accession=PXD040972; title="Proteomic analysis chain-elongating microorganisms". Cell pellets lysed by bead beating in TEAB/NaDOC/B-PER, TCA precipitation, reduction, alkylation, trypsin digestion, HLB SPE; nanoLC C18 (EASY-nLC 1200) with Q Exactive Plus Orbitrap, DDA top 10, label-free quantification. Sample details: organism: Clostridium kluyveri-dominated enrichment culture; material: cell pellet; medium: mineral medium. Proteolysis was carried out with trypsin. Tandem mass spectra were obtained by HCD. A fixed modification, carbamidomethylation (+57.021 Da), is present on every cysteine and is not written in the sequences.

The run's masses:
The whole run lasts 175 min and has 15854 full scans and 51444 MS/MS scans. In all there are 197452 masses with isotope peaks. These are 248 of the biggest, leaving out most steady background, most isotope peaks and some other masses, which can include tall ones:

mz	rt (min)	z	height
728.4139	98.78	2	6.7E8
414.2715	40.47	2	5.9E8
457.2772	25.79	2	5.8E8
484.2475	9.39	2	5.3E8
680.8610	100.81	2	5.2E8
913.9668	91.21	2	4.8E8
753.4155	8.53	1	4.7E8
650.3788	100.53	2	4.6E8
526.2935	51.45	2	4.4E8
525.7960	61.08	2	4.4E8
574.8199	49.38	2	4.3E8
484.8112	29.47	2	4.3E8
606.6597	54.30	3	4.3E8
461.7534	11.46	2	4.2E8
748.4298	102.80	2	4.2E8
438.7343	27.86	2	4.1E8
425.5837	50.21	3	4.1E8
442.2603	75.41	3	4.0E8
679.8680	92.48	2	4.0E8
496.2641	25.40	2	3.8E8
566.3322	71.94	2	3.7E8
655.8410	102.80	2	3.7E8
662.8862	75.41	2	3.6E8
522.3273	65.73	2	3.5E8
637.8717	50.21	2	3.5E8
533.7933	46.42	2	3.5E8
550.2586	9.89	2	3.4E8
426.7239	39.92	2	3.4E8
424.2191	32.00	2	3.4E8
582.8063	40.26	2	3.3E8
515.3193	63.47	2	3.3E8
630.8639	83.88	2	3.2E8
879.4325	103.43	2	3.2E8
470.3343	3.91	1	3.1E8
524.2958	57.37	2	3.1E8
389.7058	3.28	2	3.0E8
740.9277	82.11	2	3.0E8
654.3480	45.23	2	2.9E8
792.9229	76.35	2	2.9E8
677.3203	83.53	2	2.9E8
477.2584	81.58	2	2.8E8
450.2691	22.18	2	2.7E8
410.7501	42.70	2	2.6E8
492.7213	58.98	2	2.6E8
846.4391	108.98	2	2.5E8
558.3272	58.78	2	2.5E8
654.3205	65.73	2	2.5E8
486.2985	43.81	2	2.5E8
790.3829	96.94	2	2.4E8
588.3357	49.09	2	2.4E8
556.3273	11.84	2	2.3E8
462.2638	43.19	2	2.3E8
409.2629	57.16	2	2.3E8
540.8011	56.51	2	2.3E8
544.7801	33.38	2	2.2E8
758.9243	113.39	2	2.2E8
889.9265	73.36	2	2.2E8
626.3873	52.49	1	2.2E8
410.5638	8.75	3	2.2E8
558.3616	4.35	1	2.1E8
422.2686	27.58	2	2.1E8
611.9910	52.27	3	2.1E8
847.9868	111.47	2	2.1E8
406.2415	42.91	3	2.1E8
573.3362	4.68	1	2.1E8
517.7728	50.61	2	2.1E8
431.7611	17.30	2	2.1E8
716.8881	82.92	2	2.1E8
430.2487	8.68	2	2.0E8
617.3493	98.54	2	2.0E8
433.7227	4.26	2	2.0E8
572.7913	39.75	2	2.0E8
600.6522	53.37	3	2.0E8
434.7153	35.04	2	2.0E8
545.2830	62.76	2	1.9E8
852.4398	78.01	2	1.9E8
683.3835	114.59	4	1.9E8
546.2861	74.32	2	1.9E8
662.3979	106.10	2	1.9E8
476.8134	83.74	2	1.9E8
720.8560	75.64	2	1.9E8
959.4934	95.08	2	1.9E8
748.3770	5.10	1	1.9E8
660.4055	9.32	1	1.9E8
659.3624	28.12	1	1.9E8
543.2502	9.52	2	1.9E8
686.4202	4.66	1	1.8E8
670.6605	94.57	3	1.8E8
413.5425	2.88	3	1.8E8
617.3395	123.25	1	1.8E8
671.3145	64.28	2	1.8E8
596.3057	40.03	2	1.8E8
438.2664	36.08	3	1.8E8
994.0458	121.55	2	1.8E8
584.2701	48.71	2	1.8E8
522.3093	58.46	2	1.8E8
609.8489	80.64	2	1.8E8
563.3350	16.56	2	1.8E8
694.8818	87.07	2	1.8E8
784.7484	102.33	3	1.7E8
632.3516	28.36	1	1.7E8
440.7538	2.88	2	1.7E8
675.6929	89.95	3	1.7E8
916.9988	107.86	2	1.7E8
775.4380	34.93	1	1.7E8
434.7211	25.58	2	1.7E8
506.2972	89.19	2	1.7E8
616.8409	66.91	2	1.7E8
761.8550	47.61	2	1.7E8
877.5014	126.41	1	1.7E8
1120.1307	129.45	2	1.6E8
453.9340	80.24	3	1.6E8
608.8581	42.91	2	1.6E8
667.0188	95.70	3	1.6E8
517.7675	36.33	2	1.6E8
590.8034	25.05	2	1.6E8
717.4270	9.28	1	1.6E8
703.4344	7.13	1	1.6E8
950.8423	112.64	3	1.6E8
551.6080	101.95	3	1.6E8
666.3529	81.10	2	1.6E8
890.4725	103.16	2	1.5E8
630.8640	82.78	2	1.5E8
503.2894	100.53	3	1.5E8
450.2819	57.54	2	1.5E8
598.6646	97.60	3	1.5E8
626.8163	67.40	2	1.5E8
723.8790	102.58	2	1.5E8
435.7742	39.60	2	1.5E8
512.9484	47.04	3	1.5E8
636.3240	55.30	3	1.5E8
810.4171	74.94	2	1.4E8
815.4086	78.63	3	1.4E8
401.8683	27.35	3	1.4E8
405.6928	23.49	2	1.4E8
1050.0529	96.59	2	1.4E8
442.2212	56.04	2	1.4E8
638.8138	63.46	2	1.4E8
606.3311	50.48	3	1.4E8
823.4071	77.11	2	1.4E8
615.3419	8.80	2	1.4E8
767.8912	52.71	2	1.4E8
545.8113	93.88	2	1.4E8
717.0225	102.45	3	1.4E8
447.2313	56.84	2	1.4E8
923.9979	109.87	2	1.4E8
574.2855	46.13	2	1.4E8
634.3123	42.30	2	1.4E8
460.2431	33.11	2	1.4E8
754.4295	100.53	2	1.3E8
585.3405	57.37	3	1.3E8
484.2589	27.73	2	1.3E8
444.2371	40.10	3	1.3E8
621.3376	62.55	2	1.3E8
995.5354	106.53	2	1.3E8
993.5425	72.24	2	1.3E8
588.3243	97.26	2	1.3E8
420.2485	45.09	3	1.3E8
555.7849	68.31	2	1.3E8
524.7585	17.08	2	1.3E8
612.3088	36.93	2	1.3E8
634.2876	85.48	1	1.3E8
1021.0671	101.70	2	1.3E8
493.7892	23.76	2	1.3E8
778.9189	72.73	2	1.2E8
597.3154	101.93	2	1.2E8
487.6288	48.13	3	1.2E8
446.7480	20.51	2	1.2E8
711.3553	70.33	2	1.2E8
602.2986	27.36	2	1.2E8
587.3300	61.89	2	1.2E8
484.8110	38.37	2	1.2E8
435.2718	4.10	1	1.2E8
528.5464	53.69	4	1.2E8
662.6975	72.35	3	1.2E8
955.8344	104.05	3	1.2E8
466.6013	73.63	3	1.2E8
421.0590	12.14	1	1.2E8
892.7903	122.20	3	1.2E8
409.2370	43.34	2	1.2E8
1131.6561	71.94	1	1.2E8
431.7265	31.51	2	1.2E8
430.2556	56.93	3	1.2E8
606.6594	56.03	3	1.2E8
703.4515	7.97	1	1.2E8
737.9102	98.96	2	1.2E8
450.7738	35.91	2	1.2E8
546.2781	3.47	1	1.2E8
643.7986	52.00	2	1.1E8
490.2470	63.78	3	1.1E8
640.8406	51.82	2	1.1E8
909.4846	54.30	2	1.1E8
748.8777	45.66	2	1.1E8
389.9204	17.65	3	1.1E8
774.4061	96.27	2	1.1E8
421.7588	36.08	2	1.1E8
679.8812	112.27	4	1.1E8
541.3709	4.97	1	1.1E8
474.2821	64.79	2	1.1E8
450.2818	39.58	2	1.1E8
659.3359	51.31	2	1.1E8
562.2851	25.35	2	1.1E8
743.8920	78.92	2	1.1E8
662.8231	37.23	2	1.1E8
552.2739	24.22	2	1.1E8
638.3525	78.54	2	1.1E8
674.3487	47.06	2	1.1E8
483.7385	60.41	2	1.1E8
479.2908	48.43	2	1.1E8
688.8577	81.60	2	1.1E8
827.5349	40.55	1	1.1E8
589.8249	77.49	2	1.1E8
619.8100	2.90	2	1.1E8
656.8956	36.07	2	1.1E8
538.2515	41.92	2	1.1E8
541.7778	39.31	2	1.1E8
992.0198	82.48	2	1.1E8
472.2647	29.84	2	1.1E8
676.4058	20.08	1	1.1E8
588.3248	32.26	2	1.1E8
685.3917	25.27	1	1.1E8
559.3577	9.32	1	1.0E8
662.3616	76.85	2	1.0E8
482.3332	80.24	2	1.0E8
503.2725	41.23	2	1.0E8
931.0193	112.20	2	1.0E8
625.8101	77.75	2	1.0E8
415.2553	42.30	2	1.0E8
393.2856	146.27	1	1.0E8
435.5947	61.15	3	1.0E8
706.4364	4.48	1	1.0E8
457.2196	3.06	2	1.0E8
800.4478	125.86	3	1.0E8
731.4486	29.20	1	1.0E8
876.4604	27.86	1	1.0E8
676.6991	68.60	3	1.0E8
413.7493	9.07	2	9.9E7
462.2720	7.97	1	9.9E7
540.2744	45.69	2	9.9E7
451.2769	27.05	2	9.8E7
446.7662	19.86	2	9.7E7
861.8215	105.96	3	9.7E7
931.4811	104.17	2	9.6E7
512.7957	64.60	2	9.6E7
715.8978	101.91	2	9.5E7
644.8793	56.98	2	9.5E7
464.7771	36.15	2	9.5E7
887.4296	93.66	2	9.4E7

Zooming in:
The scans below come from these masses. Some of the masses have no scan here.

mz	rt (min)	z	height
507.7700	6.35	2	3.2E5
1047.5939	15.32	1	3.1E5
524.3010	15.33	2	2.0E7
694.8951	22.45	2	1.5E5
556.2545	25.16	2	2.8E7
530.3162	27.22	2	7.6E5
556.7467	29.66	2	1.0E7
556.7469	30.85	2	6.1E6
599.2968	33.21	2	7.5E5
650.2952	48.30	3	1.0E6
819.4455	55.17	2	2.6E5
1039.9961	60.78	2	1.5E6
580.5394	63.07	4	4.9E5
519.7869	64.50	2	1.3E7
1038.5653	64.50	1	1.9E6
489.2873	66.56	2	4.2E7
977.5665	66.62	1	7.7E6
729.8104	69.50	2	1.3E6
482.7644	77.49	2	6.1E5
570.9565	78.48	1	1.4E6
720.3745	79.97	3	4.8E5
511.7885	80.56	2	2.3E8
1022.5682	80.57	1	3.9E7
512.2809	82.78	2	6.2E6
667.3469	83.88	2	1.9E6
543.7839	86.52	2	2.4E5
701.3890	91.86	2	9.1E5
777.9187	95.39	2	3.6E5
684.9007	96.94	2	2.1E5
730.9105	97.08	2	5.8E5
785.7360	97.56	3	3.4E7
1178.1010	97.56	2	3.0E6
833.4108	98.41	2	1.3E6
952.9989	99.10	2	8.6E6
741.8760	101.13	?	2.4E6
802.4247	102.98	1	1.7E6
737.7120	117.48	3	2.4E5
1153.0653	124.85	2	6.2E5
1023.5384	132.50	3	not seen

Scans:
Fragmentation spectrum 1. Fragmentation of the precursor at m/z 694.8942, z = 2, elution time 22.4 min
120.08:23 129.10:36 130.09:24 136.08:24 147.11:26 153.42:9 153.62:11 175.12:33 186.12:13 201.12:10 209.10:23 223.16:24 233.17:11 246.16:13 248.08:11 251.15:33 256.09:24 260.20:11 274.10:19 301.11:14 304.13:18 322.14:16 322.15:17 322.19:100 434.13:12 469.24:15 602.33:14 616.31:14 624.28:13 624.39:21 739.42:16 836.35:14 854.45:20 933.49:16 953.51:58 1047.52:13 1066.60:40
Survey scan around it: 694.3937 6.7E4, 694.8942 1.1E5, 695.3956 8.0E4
Annotation:
- y_1, 175.12
- y_2, 246.16
- b_3, 322.19
- y_10++, 602.33
- y_5, 624.39
- y_6, 739.42
- y_7, 854.45
- y_8, 953.51
- y_9, 1066.60
Match: LAHLVDDKIHAR picked at isotope +1
Conf.: near certain

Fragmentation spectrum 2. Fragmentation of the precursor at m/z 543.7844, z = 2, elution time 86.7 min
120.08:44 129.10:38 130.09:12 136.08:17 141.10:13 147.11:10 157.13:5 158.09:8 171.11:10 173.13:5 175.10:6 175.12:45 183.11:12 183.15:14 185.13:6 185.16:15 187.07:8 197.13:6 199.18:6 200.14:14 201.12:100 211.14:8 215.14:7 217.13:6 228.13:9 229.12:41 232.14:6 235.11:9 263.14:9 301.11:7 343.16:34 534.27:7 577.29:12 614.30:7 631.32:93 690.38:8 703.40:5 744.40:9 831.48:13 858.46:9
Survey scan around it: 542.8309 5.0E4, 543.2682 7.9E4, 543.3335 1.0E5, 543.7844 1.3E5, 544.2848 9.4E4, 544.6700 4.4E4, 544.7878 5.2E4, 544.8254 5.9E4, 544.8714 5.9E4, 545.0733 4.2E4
Annotation:
- y_1-NH3, 158.09
- y_1, 175.12
- internal-IP-CO, 183.15
- internal-LN-CO, 200.14
- a_2, 201.12
- internal-IP, 211.14
- internal-LN, 228.13
- b_2, 229.12
- b_3, 343.16
- y_4, 534.27
- y_5-NH3, 614.30
- y_5, 631.32
- y_6, 744.40
- y_7, 858.46
Match: DLNIPLMDR
Conf.: very likely

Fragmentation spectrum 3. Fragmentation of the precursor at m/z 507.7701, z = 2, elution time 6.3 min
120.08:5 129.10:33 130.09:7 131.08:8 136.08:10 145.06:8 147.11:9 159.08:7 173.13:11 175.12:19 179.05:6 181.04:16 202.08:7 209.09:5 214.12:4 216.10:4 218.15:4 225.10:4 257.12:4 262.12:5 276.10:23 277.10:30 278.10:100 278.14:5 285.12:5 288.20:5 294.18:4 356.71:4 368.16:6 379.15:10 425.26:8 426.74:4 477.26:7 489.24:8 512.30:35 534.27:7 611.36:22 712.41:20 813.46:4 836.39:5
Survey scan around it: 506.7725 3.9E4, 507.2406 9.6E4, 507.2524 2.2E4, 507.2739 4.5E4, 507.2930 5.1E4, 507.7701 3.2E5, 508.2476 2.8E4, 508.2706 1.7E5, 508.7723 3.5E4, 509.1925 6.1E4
Annotation:
- b_2, 145.06
- y_1, 175.12
- b_3, 202.08
- internal-GGT, 216.10
- b_4-H2O, 285.12
- y_2, 288.20
- y_6++, 356.71
- y_3, 425.26
- y_8-H2O++, 426.74
- y_4, 512.30
- y_5, 611.36
- y_6, 712.41
- y_7, 813.46
Match: SGGTTVSHLR
Conf.: near certain

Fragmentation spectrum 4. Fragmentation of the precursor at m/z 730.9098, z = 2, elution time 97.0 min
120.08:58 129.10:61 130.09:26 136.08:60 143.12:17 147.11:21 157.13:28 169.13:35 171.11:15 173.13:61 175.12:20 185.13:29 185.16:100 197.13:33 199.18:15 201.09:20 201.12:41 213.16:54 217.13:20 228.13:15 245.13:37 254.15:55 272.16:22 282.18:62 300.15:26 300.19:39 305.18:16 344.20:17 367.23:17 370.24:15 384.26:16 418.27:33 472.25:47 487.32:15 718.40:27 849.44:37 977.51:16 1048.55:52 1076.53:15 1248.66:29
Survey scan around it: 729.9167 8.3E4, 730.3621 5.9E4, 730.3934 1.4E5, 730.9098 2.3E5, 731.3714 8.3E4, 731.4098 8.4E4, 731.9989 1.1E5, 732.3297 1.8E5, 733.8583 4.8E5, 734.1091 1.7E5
Annotation:
- y_1-H2O, 129.10
- y_1-NH3, 130.09
- y_1, 147.11
- a_2, 185.16
- b_2, 213.16
- internal-SIA-H2O, 254.15
- internal-SIA, 272.16
- b_3-H2O, 282.18
- b_3, 300.19
- y_3, 305.18
- y_4, 418.27
- y_7, 718.40
- y_8, 849.44
- y_9, 977.51
- y_10, 1048.55
- y_12, 1248.66
Match: LVSIAQMSNVLGTK
Conf.: near certain

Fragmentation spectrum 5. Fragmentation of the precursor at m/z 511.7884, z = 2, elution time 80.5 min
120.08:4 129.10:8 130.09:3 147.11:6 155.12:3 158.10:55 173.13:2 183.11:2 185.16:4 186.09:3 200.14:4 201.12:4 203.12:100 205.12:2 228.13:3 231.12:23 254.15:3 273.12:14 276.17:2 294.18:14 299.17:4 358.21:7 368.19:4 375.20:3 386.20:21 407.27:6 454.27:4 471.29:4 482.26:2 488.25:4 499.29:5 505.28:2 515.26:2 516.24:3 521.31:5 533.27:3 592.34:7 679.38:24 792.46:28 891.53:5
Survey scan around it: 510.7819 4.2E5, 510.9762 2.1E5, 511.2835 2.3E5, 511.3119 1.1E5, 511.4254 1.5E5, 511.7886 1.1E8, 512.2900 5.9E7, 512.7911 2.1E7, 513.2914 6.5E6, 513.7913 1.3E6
Annotation:
- immonium F, 120.08
- y_1-H2O, 129.10
- y_1-NH3, 130.09
- y_1, 147.11
- internal-IS-CO, 173.13
- internal-IS-H2O, 183.11
- internal-AN, 186.09
- internal-NL-CO, 200.14
- internal-IS, 201.12
- a_2, 203.12
- internal-NL, 228.13
- b_2, 231.12
- internal-SAN, 273.12
- y_2-H2O, 276.17
- y_2, 294.18
- internal-ANL, 299.17
- internal-NLF, 375.20
- internal-ISAN, 386.20
- y_3, 407.27
- y_4, 521.31
- y_5, 592.34
- y_6, 679.38
- y_7, 792.46
- y_8, 891.53
Match: MVISANLFK
Conf.: near certain

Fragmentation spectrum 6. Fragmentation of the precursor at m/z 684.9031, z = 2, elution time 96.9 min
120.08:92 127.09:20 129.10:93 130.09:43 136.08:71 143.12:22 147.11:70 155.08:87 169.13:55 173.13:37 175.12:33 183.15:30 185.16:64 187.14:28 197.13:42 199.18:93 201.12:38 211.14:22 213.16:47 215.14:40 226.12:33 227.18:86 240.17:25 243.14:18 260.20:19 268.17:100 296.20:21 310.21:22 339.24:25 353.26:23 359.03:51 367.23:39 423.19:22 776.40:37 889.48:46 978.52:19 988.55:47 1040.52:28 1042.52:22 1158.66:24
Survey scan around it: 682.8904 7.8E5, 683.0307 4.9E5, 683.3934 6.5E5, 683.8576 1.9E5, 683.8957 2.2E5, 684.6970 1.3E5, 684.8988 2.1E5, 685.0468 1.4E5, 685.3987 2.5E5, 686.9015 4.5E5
Annotation:
- y_1-H2O, 129.10
- y_1-NH3, 130.09
- y_1, 147.11
- a_2, 183.15
- b_2, 211.14
- a_3, 240.17
- y_2, 260.20
- b_3, 268.17
- internal-PGIV, 367.23
- y_7, 776.40
- y_8, 889.48
- y_9, 988.55
- y_11, 1158.66
Match: IPGIVLMENAAIK
Conf.: near certain

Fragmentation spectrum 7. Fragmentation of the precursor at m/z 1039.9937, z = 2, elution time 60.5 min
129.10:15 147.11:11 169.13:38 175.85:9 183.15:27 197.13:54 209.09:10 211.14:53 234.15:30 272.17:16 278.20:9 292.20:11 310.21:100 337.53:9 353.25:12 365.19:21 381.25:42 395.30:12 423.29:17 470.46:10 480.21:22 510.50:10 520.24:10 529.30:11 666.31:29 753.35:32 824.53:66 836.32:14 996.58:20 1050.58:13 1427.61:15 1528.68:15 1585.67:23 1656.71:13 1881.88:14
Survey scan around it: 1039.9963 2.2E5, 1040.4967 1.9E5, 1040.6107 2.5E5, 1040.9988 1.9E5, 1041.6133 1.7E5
Annotation:
- y_1-H2O, 129.10
- y_1, 147.11
- internal-PV-CO, 169.13
- a_2, 183.15
- internal-PV, 197.13
- b_2, 211.14
- y_2, 234.15
- b_3-H2O, 292.20
- b_3, 310.21
- y_3, 365.19
- internal-PVIA, 381.25
- b_4, 423.29
- y_4, 480.21
- y_6, 666.31
- y_7, 753.35
- y_13, 1427.61
- y_15, 1585.67
- y_16, 1656.71
Match: IPVIAGTGNNCTQSSVDMSK
Conf.: near certain

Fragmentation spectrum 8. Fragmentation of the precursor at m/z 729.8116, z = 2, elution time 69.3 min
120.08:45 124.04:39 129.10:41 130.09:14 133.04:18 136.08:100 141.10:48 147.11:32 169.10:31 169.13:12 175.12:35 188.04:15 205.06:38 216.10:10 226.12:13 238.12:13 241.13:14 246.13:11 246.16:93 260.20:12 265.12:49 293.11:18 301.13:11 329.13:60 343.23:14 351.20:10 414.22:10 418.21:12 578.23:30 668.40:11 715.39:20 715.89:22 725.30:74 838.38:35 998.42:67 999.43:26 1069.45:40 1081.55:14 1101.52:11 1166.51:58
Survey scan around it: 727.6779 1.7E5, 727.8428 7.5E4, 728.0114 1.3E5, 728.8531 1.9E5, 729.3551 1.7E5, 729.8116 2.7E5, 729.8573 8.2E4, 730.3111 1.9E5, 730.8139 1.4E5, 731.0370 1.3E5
Annotation:
- immonium F, 120.08
- immonium C(cam), 133.04
- immonium Y, 136.08
- internal-PA-CO, 141.10
- internal-PA, 169.10
- y_1, 175.12
- y_2, 246.16
- a_2, 265.12
- b_2, 293.11
- internal-PAC, 329.13
- y_4, 418.21
- y_5, 578.23
- y_6, 725.30
- y_7, 838.38
- y_8, 998.42
- y_9, 1069.45
- y_10, 1166.51
Match: YEPACIFCGDAR
Conf.: near certain

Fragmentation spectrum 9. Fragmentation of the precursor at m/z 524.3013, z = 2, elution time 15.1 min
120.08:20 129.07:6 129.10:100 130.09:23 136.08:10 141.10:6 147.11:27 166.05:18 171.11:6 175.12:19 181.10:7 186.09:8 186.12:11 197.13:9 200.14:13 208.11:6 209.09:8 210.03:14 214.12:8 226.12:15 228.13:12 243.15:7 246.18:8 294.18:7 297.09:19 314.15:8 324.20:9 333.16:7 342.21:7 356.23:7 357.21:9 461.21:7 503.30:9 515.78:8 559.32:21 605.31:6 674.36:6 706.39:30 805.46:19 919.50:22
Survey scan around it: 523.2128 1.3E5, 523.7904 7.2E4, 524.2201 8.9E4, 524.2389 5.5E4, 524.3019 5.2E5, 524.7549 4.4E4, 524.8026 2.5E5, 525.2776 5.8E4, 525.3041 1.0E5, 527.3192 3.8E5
Annotation:
- immonium F, 120.08
- y_1-H2O, 129.10
- y_1-NH3, 130.09
- y_1, 147.11
- internal-GQ, 186.09
- internal-NV-CO, 186.12
- internal-QV-CO, 200.14
- internal-NV, 214.12
- b_2-NH3, 226.12
- internal-QV, 228.13
- b_2, 243.15
- y_2, 246.18
- internal-GQQ, 314.15
- b_3-H2O, 324.20
- internal-FGQ, 333.16
- b_3, 342.21
- y_3-H2O, 356.23
- y_3-NH3, 357.21
- internal-FGQQ, 461.21
- y_5, 559.32
- b_6, 674.36
- y_6, 706.39
- y_7, 805.46
- y_8, 919.50
Match: KNVFGQQVK
Conf.: near certain

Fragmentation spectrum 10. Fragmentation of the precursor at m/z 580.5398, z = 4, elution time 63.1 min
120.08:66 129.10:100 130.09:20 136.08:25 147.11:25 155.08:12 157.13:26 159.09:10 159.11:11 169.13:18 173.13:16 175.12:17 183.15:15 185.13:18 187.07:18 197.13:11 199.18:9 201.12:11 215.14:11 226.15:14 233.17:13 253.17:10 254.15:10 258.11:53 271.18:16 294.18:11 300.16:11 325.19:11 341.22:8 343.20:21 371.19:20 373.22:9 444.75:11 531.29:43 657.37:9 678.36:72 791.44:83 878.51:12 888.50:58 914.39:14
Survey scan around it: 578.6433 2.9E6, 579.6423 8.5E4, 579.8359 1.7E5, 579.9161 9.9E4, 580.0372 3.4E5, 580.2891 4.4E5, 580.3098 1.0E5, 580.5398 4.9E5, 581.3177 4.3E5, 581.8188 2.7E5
Annotation:
- immonium F, 120.08
- y_1-H2O, 129.10
- y_1-NH3, 130.09
- y_1, 147.11
- y_2, 294.18
- y_8, 914.39
Match: LKATLHDGSFHPVDSSEMAFK picked at isotope +2
Conf.: toss-up

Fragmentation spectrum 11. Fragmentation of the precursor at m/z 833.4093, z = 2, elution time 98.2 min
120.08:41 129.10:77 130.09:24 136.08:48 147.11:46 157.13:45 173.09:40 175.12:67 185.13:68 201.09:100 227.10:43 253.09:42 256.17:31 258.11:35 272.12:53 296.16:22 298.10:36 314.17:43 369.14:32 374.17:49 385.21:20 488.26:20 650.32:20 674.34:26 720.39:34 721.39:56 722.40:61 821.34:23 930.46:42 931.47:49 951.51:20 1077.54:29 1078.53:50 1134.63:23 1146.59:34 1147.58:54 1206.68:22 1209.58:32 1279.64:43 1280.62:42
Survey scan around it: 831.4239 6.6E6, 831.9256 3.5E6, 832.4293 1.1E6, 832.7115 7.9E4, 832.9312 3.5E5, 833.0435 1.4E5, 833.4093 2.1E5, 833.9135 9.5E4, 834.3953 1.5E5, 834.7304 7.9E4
Annotation:
- immonium F, 120.08
- a_2, 157.13
- y_1, 175.12
- b_2, 185.13
- b_3, 256.17
- internal-AEA, 272.12
- internal-LAE-H2O, 296.16
- internal-LAE, 314.17
- b_4, 385.21
- y_8, 930.46
- y_8 isotope, 931.47
- y_9, 1077.54
- y_9 isotope, 1078.53
Match: ALAEAMFGDENNLIR picked at isotope +2
Conf.: very likely

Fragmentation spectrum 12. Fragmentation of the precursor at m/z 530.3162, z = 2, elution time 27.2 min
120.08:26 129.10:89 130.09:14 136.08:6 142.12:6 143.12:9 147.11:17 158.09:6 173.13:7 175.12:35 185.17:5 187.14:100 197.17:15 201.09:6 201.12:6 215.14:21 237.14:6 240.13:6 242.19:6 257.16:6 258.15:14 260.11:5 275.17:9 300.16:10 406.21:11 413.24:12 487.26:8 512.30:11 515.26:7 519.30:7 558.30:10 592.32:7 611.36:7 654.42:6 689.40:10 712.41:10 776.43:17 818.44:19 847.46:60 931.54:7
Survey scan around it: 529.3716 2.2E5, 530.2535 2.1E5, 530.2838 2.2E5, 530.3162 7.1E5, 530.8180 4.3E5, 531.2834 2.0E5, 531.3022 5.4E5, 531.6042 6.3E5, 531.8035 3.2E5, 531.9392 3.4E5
Annotation:
- y_1-H2O, 129.10
- y_1-NH3, 130.09
- y_1, 147.11
- b_2, 242.19
- y_2-H2O, 257.16
- y_2-NH3, 258.15
- y_2, 275.17
- y_3, 406.21
- y_4, 519.30
- b_6, 654.42
- y_7, 818.44
Match: KIAEVLMQK
Conf.: near certain

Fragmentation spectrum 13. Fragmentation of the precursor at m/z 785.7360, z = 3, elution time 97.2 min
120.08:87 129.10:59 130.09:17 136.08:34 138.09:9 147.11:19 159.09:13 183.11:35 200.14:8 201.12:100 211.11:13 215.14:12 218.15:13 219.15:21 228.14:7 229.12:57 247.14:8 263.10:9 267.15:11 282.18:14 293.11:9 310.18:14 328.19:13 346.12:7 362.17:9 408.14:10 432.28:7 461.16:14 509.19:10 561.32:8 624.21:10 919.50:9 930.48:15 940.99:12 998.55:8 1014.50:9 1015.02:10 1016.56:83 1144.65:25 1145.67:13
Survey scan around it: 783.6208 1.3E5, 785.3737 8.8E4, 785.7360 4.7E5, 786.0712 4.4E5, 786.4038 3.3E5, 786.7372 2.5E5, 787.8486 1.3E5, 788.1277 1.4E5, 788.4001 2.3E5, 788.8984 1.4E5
Annotation:
- immonium F, 120.08
- y_1-H2O, 129.10
- y_1-NH3, 130.09
- immonium Y, 136.08
- y_1, 147.11
- y_2-H2O, 200.14
- a_2, 201.12
- b_2-H2O, 211.11
- internal-TL, 215.14
- y_2, 218.15
- internal-VF-CO, 219.15
- b_2, 229.12
- internal-VF, 247.14
- internal-FD, 263.10
- internal-EY, 293.11
- b_3-H2O, 310.18
- b_3, 328.19
- internal-TDE, 346.12
- internal-VFD, 362.17
- internal-DEY, 408.14
- y_4, 432.28
- internal-TDEY, 509.19
- y_5, 561.32
- y_9, 919.50
- y_10-H2O, 998.55
- y_18++, 1014.50
- y_10, 1016.56
- y_11, 1144.65
Match: EVVFDTDEYIKPGTTVETLAK
Conf.: near certain

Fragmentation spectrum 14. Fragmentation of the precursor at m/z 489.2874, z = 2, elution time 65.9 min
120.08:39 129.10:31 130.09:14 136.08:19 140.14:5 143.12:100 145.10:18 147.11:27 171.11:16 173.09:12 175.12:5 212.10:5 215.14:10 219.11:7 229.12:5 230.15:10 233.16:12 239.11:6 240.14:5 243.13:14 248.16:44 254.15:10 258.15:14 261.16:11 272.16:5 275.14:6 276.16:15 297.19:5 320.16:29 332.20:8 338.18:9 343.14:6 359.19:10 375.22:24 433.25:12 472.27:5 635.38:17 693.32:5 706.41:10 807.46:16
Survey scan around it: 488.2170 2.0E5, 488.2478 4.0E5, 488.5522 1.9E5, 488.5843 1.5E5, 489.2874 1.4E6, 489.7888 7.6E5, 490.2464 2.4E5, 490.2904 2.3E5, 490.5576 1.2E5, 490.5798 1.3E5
Annotation:
- immonium F, 120.08
- y_1-H2O, 129.10
- y_1-NH3, 130.09
- a_2, 143.12
- internal-TA-CO, 145.10
- y_1, 147.11
- b_2, 171.11
- internal-TA, 173.09
- internal-IT, 215.14
- internal-AF, 219.11
- internal-VE, 229.12
- internal-FI-CO, 233.16
- b_3-H2O, 254.15
- y_2-H2O, 258.15
- internal-FI, 261.16
- b_3, 272.16
- y_2, 276.16
- internal-TAF, 320.16
- internal-AFI, 332.20
- y_3, 375.22
- internal-ITAF, 433.25
- y_5, 635.38
- y_6, 706.41
- y_7, 807.46
Match: GITAFIVEK
Conf.: near certain

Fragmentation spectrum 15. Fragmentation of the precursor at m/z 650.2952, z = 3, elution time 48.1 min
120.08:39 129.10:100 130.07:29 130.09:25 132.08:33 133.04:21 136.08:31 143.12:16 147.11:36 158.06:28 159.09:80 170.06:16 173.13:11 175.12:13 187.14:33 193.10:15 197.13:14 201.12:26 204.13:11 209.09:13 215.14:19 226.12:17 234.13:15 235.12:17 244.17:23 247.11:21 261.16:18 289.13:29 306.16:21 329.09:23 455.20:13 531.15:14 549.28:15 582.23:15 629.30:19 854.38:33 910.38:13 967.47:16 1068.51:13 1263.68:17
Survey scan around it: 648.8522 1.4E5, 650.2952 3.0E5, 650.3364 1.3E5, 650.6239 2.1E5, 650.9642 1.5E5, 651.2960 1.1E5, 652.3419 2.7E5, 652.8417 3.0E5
Annotation:
- immonium F, 120.08
- y_1-H2O, 129.10
- y_1-NH3, 130.09
- immonium C(cam), 133.04
- y_1, 147.11
- immonium W, 159.09
- y_2, 261.16
- a_2, 306.16
- b_7-NH3++, 455.20
- y_4, 549.28
- y_7, 910.38
Match: WFDKPHN(+0.98)LMDDCKNK
Conf.: toss-up
Alternatives: WFDKPHNLMDDCKNK picked at isotope +1 (long shot)

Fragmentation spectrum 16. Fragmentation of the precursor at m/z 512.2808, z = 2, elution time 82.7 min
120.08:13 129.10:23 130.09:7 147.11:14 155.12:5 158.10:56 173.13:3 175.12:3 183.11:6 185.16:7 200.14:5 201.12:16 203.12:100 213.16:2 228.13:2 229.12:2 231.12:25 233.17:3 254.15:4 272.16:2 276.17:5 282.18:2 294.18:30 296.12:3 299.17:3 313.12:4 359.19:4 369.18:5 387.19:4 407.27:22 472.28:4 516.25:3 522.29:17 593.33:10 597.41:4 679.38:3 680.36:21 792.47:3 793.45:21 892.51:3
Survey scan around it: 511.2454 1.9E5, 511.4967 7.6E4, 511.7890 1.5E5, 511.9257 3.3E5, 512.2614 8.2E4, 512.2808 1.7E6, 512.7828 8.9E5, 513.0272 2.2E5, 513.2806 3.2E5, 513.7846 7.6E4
Compared with scan 5, the neutral mass is about 0.98 Da heavier. Shared peaks include that scan's b_2, y_1, y_2 and y_3. Shifted by that mass: scan 5's y_4 to 522.29, y_5 to 593.33, y_6 to 680.36, y_7 to 793.45, y_8 to 892.51.
Annotation:
- immonium F, 120.08
- y_1-H2O, 129.10
- y_1-NH3, 130.09
- y_1, 147.11
- internal-IS-CO, 173.13
- internal-IS-H2O, 183.11
- internal-VI-CO, 185.16
- internal-IS, 201.12
- a_2, 203.12
- internal-VI, 213.16
- internal-N(+0.98)L, 229.12
- b_2, 231.12
- internal-ISA-H2O, 254.15
- internal-ISA, 272.16
- y_2-H2O, 276.17
- y_2, 294.18
- internal-ISAN(+0.98), 387.19
- y_3, 407.27
- y_4, 522.29
- y_5, 593.33
- y_6, 680.36
- y_7, 793.45
- y_8, 892.51
Match: MVISAN(+0.98)LFK
Conf.: near certain

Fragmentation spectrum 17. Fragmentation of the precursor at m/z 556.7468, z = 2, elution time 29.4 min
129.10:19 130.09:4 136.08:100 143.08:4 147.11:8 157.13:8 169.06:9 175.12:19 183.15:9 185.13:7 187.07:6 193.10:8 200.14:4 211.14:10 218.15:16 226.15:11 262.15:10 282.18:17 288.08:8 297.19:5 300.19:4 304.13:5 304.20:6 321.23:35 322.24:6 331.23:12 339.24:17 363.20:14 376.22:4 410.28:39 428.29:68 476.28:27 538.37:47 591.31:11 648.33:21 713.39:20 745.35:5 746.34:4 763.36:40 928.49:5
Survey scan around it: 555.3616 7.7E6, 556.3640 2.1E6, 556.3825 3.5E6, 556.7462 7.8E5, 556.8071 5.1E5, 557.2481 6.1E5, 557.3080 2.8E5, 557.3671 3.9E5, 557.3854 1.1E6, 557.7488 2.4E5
Annotation:
- immonium Y, 136.08
- b_2-H2O, 169.06
- y_1, 175.12
- b_2, 187.07
- y_2, 262.15
- internal-N(+0.98)GD, 288.08
- y_3, 363.20
- y_4, 476.28
- y_5, 591.31
- y_6, 648.33
- y_7-H2O, 745.35
- y_7, 763.36
Match: EGYN(+0.98)GDLTSR
Conf.: likely
Alternatives: EGYN(+0.98)GDITSR (long shot)

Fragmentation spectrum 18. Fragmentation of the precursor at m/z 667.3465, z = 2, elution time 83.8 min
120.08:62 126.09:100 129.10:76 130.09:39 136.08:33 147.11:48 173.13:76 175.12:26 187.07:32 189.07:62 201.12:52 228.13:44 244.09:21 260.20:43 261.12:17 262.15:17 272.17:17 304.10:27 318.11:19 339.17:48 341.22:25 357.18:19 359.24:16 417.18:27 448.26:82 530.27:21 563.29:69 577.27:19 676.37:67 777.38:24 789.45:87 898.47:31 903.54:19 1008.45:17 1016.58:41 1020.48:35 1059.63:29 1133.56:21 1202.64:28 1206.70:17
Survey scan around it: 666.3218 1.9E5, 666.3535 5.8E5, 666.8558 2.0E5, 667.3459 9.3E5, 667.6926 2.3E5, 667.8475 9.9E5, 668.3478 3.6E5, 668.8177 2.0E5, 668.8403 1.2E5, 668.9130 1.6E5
Annotation:
- a_2, 173.13
- y_1, 175.12
- b_2, 201.12
- y_2, 262.15
- y_4, 577.27
- y_6, 777.38
- y_8, 1020.48
- y_9, 1133.56
Match: SIINESIWESR
Conf.: likely

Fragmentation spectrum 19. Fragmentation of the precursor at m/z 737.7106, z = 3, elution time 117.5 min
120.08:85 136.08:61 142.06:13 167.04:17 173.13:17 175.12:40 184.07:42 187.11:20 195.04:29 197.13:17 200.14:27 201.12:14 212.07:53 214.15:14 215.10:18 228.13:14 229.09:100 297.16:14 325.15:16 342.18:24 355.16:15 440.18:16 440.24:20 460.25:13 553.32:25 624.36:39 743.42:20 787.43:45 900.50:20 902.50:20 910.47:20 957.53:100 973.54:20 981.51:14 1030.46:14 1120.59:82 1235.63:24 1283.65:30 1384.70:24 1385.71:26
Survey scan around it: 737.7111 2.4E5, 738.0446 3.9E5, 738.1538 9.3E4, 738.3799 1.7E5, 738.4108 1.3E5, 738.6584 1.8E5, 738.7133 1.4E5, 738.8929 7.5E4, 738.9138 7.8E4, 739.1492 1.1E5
Annotation:
- immonium Y, 136.08
- internal-SL-CO, 173.13
- y_1, 175.12
- internal-DV-CO, 187.11
- internal-NI-CO, 200.14
- internal-SL, 201.12
- b_2-NH3, 212.07
- internal-DV, 215.10
- internal-NI, 228.13
- b_2, 229.09
- b_3-NH3, 325.15
- b_3, 342.18
- b_4-NH3, 440.18
- y_3, 440.24
- y_4, 553.32
- y_5, 624.36
- y_6, 787.43
- y_7, 900.50
- y_8, 957.53
- y_9, 1120.59
- y_10, 1283.65
- y_11, 1384.70
- y_11 isotope, 1385.71
Match: NNIDVASLTYYGLYALQHR
Conf.: near certain

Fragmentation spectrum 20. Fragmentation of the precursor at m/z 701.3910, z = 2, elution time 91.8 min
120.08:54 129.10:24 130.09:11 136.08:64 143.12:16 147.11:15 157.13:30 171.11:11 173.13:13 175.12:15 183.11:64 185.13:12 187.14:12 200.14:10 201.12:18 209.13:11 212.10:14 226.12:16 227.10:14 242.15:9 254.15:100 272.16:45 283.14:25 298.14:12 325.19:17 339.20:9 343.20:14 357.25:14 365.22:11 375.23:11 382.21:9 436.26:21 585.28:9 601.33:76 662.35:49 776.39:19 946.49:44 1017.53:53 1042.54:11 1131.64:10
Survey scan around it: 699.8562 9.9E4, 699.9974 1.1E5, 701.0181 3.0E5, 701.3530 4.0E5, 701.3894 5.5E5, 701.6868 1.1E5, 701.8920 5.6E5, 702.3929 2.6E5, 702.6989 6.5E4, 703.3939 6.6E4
Annotation:
- immonium F, 120.08
- y_1-H2O, 129.10
- y_1-NH3, 130.09
- internal-GI-CO, 143.12
- y_1, 147.11
- internal-AI-CO, 157.13
- internal-GI, 171.11
- a_2, 173.13
- b_2-H2O, 183.11
- internal-AI, 185.13
- y_2-H2O, 200.14
- b_2, 201.12
- internal-NP, 212.10
- internal-PE, 227.10
- internal-IAG, 242.15
- b_3-H2O, 254.15
- b_3, 272.16
- internal-PEA, 298.14
- internal-INP, 325.19
- internal-SAIA, 343.20
- y_3, 365.22
- internal-GINP, 382.21
- y_4, 436.26
- y_12++, 601.33
- y_6, 662.35
- y_7, 776.39
- y_9, 946.49
- y_10, 1017.53
Match: LSAIAGINPEAFAK
Conf.: near certain

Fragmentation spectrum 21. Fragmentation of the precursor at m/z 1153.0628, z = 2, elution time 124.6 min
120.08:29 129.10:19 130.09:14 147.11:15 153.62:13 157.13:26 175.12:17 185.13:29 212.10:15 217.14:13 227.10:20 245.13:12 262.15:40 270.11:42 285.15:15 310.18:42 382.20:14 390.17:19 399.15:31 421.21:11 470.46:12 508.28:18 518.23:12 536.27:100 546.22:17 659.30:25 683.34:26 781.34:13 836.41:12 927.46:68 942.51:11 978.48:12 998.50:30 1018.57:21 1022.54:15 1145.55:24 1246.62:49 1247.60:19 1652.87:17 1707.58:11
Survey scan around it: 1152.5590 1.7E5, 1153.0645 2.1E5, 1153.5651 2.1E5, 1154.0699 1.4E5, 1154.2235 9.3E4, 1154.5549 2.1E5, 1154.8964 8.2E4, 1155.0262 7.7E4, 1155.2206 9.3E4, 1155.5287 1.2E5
Annotation:
- immonium F, 120.08
- y_1-H2O, 129.10
- y_1-NH3, 130.09
- y_1, 147.11
- a_2, 157.13
- b_2, 185.13
- internal-NP, 212.10
- internal-PF-CO, 217.14
- internal-PE, 227.10
- internal-PF, 245.13
- internal-PGD, 270.11
- y_2, 310.18
- b_4-H2O, 382.20
- internal-PEY, 390.17
- internal-PGDE, 399.15
- y_3-H2O, 421.21
- y_4, 536.27
- internal-PGDEF, 546.22
- internal-PGDEFI, 659.30
- y_5, 683.34
- b_8-NH3, 781.34
- y_7, 927.46
- y_8, 998.50
- y_9, 1145.55
- y_10, 1246.62
Match: ALTNPGDEFITFAPFFPEYK picked at isotope +1
Conf.: very likely
Alternatives: ALTN(+0.98)PGDEFITFAPFFPEYK (long shot)

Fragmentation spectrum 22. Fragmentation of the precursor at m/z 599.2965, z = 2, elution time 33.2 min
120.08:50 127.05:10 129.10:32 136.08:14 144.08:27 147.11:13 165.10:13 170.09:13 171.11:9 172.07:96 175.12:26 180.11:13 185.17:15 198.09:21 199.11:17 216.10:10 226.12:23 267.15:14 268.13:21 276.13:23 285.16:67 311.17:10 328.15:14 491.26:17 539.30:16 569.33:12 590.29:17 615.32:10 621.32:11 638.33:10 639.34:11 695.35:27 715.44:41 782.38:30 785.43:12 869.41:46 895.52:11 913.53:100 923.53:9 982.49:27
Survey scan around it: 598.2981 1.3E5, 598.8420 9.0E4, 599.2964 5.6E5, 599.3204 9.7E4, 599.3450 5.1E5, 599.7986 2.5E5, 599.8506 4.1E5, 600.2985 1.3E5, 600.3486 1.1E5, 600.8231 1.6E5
Annotation:
- immonium F, 120.08
- y_1, 175.12
- b_2-H2O, 198.09
- b_2, 216.10
- b_3-H2O, 311.17
- y_4, 491.26
- prec-H2O++, 590.29
- y_5, 638.33
- y_6, 695.35
- y_7, 782.38
- y_8, 869.41
- y_9, 982.49
Match: QSLSSGFSTQR
Conf.: near certain

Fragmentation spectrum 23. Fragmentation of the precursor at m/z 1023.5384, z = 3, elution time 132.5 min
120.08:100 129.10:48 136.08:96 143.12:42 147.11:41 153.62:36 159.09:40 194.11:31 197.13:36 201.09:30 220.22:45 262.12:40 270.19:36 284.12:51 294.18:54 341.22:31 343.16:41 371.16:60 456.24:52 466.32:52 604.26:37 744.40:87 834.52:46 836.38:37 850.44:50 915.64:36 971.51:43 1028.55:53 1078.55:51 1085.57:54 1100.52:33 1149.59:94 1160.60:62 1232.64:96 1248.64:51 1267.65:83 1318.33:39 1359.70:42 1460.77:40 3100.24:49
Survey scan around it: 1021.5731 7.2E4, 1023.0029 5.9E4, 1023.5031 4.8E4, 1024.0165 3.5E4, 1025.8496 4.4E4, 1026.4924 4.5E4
Annotation:
- immonium F, 120.08
- y_1-H2O, 129.10
- immonium Y, 136.08
- y_1, 147.11
- internal-PV, 197.13
- internal-FN, 262.12
- b_2, 270.19
- y_2, 294.18
- internal-LGGL, 341.22
- internal-DLGG, 343.16
- b_4, 466.32
- y_6, 744.40
- b_8, 834.52
- y_8, 971.51
- y_9, 1085.57
- y_10, 1232.64
- b_12, 1267.65
- y_12, 1460.77
Match: RLPVTGPICSADLGGLDIFNNISSYLFK picked at isotope +1
Conf.: very likely

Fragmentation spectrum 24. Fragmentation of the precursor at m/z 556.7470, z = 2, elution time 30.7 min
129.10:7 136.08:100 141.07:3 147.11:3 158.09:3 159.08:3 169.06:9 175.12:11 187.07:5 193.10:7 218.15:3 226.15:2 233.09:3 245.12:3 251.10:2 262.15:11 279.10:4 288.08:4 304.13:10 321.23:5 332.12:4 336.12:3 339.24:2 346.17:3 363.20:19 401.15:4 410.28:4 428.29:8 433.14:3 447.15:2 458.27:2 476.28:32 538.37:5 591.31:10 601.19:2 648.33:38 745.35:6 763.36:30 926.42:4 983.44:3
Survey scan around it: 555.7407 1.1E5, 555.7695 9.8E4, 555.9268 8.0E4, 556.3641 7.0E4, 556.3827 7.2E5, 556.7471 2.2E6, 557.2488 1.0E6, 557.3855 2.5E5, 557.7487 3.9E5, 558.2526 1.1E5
Annotation:
- immonium Y, 136.08
- y_1-NH3, 158.09
- a_2, 159.08
- b_2-H2O, 169.06
- y_1, 175.12
- b_2, 187.07
- y_2-NH3, 245.12
- internal-YN(+0.98)-CO, 251.10
- y_2, 262.15
- internal-YN(+0.98), 279.10
- internal-N(+0.98)GD, 288.08
- b_3-H2O, 332.12
- internal-GYN(+0.98), 336.12
- y_3-NH3, 346.17
- y_3, 363.20
- b_4-H2O, 447.15
- y_4-H2O, 458.27
- y_4, 476.28
- y_5, 591.31
- y_6, 648.33
- y_7-H2O, 745.35
- y_7, 763.36
- y_8, 926.42
- y_9, 983.44
Match: EGYN(+0.98)GDLTSR
Conf.: likely
Alternatives: EGYN(+0.98)GDITSR (long shot)

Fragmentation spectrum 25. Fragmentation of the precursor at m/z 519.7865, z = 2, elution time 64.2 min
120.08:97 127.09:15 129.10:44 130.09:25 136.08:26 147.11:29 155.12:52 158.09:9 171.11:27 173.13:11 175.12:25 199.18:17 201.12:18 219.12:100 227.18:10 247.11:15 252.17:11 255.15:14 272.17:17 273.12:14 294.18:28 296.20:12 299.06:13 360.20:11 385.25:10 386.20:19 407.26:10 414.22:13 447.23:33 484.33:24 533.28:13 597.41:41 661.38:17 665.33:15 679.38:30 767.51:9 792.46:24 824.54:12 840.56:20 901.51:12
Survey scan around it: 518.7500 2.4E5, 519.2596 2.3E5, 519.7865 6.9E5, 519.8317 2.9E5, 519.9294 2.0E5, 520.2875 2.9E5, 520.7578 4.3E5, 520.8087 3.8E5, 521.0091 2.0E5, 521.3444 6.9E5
Relative to scan 5, the neutral mass is about 16.00 Da heavier. Recurring here: scan 5's y_1, y_2, y_3, y_6 and y_7. Moved by the same mass: scan 5's b_2 to 247.11.
Annotation:
- immonium F, 120.08
- y_1-H2O, 129.10
- y_1-NH3, 130.09
- y_1, 147.11
- internal-IS-CO, 173.13
- internal-IS, 201.12
- a_2, 219.12
- b_2, 247.11
- y_2, 294.18
- b_3-CH4SO, 296.20
- b_3, 360.20
- internal-ISAN, 386.20
- y_3, 407.26
- b_4, 447.23
- y_6, 679.38
- y_7, 792.46
Match: M(+15.99)VISANLFK
Conf.: near certain

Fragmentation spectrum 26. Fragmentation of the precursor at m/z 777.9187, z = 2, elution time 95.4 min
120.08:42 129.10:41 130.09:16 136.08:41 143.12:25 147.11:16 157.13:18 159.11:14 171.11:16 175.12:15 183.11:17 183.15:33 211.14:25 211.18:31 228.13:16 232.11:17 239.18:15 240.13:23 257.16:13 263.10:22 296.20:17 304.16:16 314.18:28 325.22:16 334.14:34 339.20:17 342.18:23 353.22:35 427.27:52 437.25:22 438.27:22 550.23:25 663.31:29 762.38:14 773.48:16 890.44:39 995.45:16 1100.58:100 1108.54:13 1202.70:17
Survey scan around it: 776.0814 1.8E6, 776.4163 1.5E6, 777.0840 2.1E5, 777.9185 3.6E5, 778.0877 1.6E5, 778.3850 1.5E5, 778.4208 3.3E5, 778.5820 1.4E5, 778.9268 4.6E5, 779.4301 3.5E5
Annotation:
- y_1-H2O, 129.10
- y_1-NH3, 130.09
- a_2, 143.12
- y_1, 147.11
- b_2, 171.11
- b_3, 228.13
- a_5, 314.18
- internal-PIGA, 339.20
- b_5, 342.18
- b_6-H2O, 437.25
- y_4, 550.23
- y_5, 663.31
- y_6, 762.38
- y_8, 890.44
- y_10, 1100.58
Match: GLGGGLPIGAVLCNEK
Conf.: near certain

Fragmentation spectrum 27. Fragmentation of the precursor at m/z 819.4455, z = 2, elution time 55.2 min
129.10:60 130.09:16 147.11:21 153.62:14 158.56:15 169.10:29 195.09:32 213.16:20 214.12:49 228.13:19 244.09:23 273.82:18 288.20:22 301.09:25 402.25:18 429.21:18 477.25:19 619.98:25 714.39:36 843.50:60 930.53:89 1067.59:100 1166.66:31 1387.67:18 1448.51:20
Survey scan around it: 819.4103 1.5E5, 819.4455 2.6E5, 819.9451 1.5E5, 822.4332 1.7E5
Annotation:
- b_2, 228.13
- internal-QD, 244.09
- y_2, 288.20
- y_3, 402.25
- y_8, 843.50
- y_9, 930.53
- y_10, 1067.59
- y_11, 1166.66
Match: INQDVHSGGTLLNLR picked at isotope +1
Conf.: near certain

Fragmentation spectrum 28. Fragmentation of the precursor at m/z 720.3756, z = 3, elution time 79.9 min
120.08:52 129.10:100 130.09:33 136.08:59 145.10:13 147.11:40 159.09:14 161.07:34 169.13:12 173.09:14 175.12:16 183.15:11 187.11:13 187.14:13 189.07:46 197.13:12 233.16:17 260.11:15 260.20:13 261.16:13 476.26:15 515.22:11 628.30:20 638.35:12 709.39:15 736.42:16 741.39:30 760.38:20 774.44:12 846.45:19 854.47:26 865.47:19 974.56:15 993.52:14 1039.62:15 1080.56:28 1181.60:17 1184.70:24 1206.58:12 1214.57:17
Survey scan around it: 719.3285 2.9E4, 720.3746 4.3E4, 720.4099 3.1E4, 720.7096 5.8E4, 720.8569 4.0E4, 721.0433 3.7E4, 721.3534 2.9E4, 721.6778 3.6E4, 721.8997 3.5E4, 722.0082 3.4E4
Annotation:
- y_1-H2O, 129.10
- y_1-NH3, 130.09
- immonium Y, 136.08
- y_1, 147.11
- b_4, 515.22
- b_5, 628.30
- y_6, 638.35
- y_7, 709.39
- b_6, 741.39
- y_8, 846.45
- b_7, 854.47
- y_12, 1206.58
Match: NREDILLVSDSAHALGASYK
Conf.: very likely

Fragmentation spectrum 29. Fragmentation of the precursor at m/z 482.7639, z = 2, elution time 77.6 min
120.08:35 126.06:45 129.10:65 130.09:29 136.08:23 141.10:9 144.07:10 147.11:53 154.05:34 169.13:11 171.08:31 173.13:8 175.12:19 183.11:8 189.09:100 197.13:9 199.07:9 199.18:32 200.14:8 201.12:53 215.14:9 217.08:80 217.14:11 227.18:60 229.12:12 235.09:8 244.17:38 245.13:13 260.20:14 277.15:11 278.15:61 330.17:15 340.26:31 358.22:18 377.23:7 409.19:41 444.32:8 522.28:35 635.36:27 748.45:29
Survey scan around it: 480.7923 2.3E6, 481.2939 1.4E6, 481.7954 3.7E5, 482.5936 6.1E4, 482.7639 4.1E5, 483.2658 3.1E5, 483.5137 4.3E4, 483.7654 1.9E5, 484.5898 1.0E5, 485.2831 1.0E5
Annotation:
- y_1-H2O, 129.10
- y_1-NH3, 130.09
- y_1, 147.11
- a_2, 189.09
- b_2-H2O, 199.07
- internal-LL-CO, 199.18
- b_2, 217.08
- internal-LM-CO, 217.14
- internal-LL, 227.18
- internal-LM, 245.13
- y_2, 278.15
- b_3, 330.17
- internal-LLL, 340.26
- internal-LLM, 358.22
- y_3, 409.19
- y_4, 522.28
- y_5, 635.36
- y_6, 748.45
Match: SELLLMMK
Conf.: near certain

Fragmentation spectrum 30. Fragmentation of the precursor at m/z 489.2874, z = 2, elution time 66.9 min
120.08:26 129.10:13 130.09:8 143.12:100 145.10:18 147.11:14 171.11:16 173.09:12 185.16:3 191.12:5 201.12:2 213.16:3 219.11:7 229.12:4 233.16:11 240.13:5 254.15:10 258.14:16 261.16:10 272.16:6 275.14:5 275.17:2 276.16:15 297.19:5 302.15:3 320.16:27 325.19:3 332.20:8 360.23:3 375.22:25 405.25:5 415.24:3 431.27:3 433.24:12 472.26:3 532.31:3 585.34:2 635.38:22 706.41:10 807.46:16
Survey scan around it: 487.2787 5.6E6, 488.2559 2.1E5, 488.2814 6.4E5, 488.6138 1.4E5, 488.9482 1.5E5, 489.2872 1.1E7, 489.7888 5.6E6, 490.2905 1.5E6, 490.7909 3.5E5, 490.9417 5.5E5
The same precursor as scan 14. The peaks in common include that scan's b_2, b_3, y_1, y_2, y_3, y_5, y_6 and y_7.
Annotation:
- immonium F, 120.08
- y_1-H2O, 129.10
- y_1-NH3, 130.09
- a_2, 143.12
- internal-TA-CO, 145.10
- y_1, 147.11
- b_2, 171.11
- internal-TA, 173.09
- internal-IV-CO, 185.16
- internal-AF-CO, 191.12
- internal-VE-CO, 201.12
- internal-IV, 213.16
- internal-AF, 219.11
- internal-VE, 229.12
- internal-FI-CO, 233.16
- b_3-H2O, 254.15
- y_2-H2O, 258.14
- internal-FI, 261.16
- b_3, 272.16
- y_2, 276.16
- internal-TAF-H2O, 302.15
- internal-TAF, 320.16
- b_4-H2O, 325.19
- internal-AFI, 332.20
- internal-FIV, 360.23
- y_3, 375.22
- internal-AFIV, 431.27
- internal-ITAF, 433.24
- b_5-H2O, 472.26
- b_6-H2O, 585.34
- y_5, 635.38
- y_6, 706.41
- y_7, 807.46
Match: GITAFIVEK
Conf.: near certain

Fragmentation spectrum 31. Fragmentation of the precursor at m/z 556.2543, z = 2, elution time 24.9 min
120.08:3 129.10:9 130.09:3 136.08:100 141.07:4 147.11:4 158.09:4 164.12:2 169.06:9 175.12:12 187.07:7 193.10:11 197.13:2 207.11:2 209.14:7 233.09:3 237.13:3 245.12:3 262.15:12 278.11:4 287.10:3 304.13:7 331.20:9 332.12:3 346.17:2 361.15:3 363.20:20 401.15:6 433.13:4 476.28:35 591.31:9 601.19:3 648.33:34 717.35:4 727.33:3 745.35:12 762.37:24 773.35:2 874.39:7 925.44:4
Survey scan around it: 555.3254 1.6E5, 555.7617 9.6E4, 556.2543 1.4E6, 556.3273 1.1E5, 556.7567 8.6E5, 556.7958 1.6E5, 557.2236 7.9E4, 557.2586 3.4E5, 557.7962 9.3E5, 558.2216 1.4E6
Annotation:
- immonium Y, 136.08
- y_1-NH3, 158.09
- b_2-H2O, 169.06
- y_1, 175.12
- b_2, 187.07
- y_2-NH3, 245.12
- y_2, 262.15
- internal-YN, 278.11
- internal-NGD, 287.10
- b_3-H2O, 332.12
- y_3-NH3, 346.17
- y_3, 363.20
- y_4, 476.28
- y_5, 591.31
- y_6, 648.33
- y_7-NH3, 745.35
- y_7, 762.37
- y_8, 925.44
Match: EGYNGDLTSR
Conf.: likely
Alternatives: EGYNGDITSR (long shot)

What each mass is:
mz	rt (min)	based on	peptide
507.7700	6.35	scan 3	SGGTTVSHLR
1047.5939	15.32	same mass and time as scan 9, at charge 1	KNVFGQQVK
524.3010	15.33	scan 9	KNVFGQQVK
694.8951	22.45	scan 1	LAHLVDDKIHAR picked at isotope +1
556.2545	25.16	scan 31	EGYNGDLTSR (I or L uncertain)
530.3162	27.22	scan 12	KIAEVLMQK
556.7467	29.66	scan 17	EGYN(+0.98)GDLTSR (I or L uncertain)
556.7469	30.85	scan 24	EGYN(+0.98)GDLTSR (I or L uncertain)
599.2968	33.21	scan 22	QSLSSGFSTQR
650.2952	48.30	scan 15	WFDKPHN(+0.98)LMDDCKNK (uncertain)
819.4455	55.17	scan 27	INQDVHSGGTLLNLR picked at isotope +1
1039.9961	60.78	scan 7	IPVIAGTGNNCTQSSVDMSK
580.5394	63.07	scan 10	LKATLHDGSFHPVDSSEMAFK picked at isotope +2 (uncertain)
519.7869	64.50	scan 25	M(+15.99)VISANLFK
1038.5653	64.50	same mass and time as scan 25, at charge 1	M(+15.99)VISANLFK
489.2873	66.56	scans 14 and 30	GITAFIVEK
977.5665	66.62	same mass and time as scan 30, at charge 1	GITAFIVEK
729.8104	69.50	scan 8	YEPACIFCGDAR
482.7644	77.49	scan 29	SELLLMMK
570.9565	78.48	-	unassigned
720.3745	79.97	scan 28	NREDILLVSDSAHALGASYK
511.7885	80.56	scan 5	MVISANLFK
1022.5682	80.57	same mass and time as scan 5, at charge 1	MVISANLFK
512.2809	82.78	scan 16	MVISAN(+0.98)LFK
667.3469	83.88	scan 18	SIINESIWESR (uncertain)
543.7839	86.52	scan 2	DLNIPLMDR
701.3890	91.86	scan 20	LSAIAGINPEAFAK
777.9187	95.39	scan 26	GLGGGLPIGAVLCNEK
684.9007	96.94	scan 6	IPGIVLMENAAIK
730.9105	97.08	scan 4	LVSIAQMSNVLGTK
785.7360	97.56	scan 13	EVVFDTDEYIKPGTTVETLAK
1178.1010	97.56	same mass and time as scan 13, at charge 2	EVVFDTDEYIKPGTTVETLAK
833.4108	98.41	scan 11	ALAEAMFGDENNLIR picked at isotope +2
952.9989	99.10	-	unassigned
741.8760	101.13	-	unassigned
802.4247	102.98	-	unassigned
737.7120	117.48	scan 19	NNIDVASLTYYGLYALQHR
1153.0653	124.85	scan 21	ALTNPGDEFITFAPFFPEYK picked at isotope +1
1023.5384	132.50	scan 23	RLPVTGPICSADLGGLDIFNNISSYLFK picked at isotope +1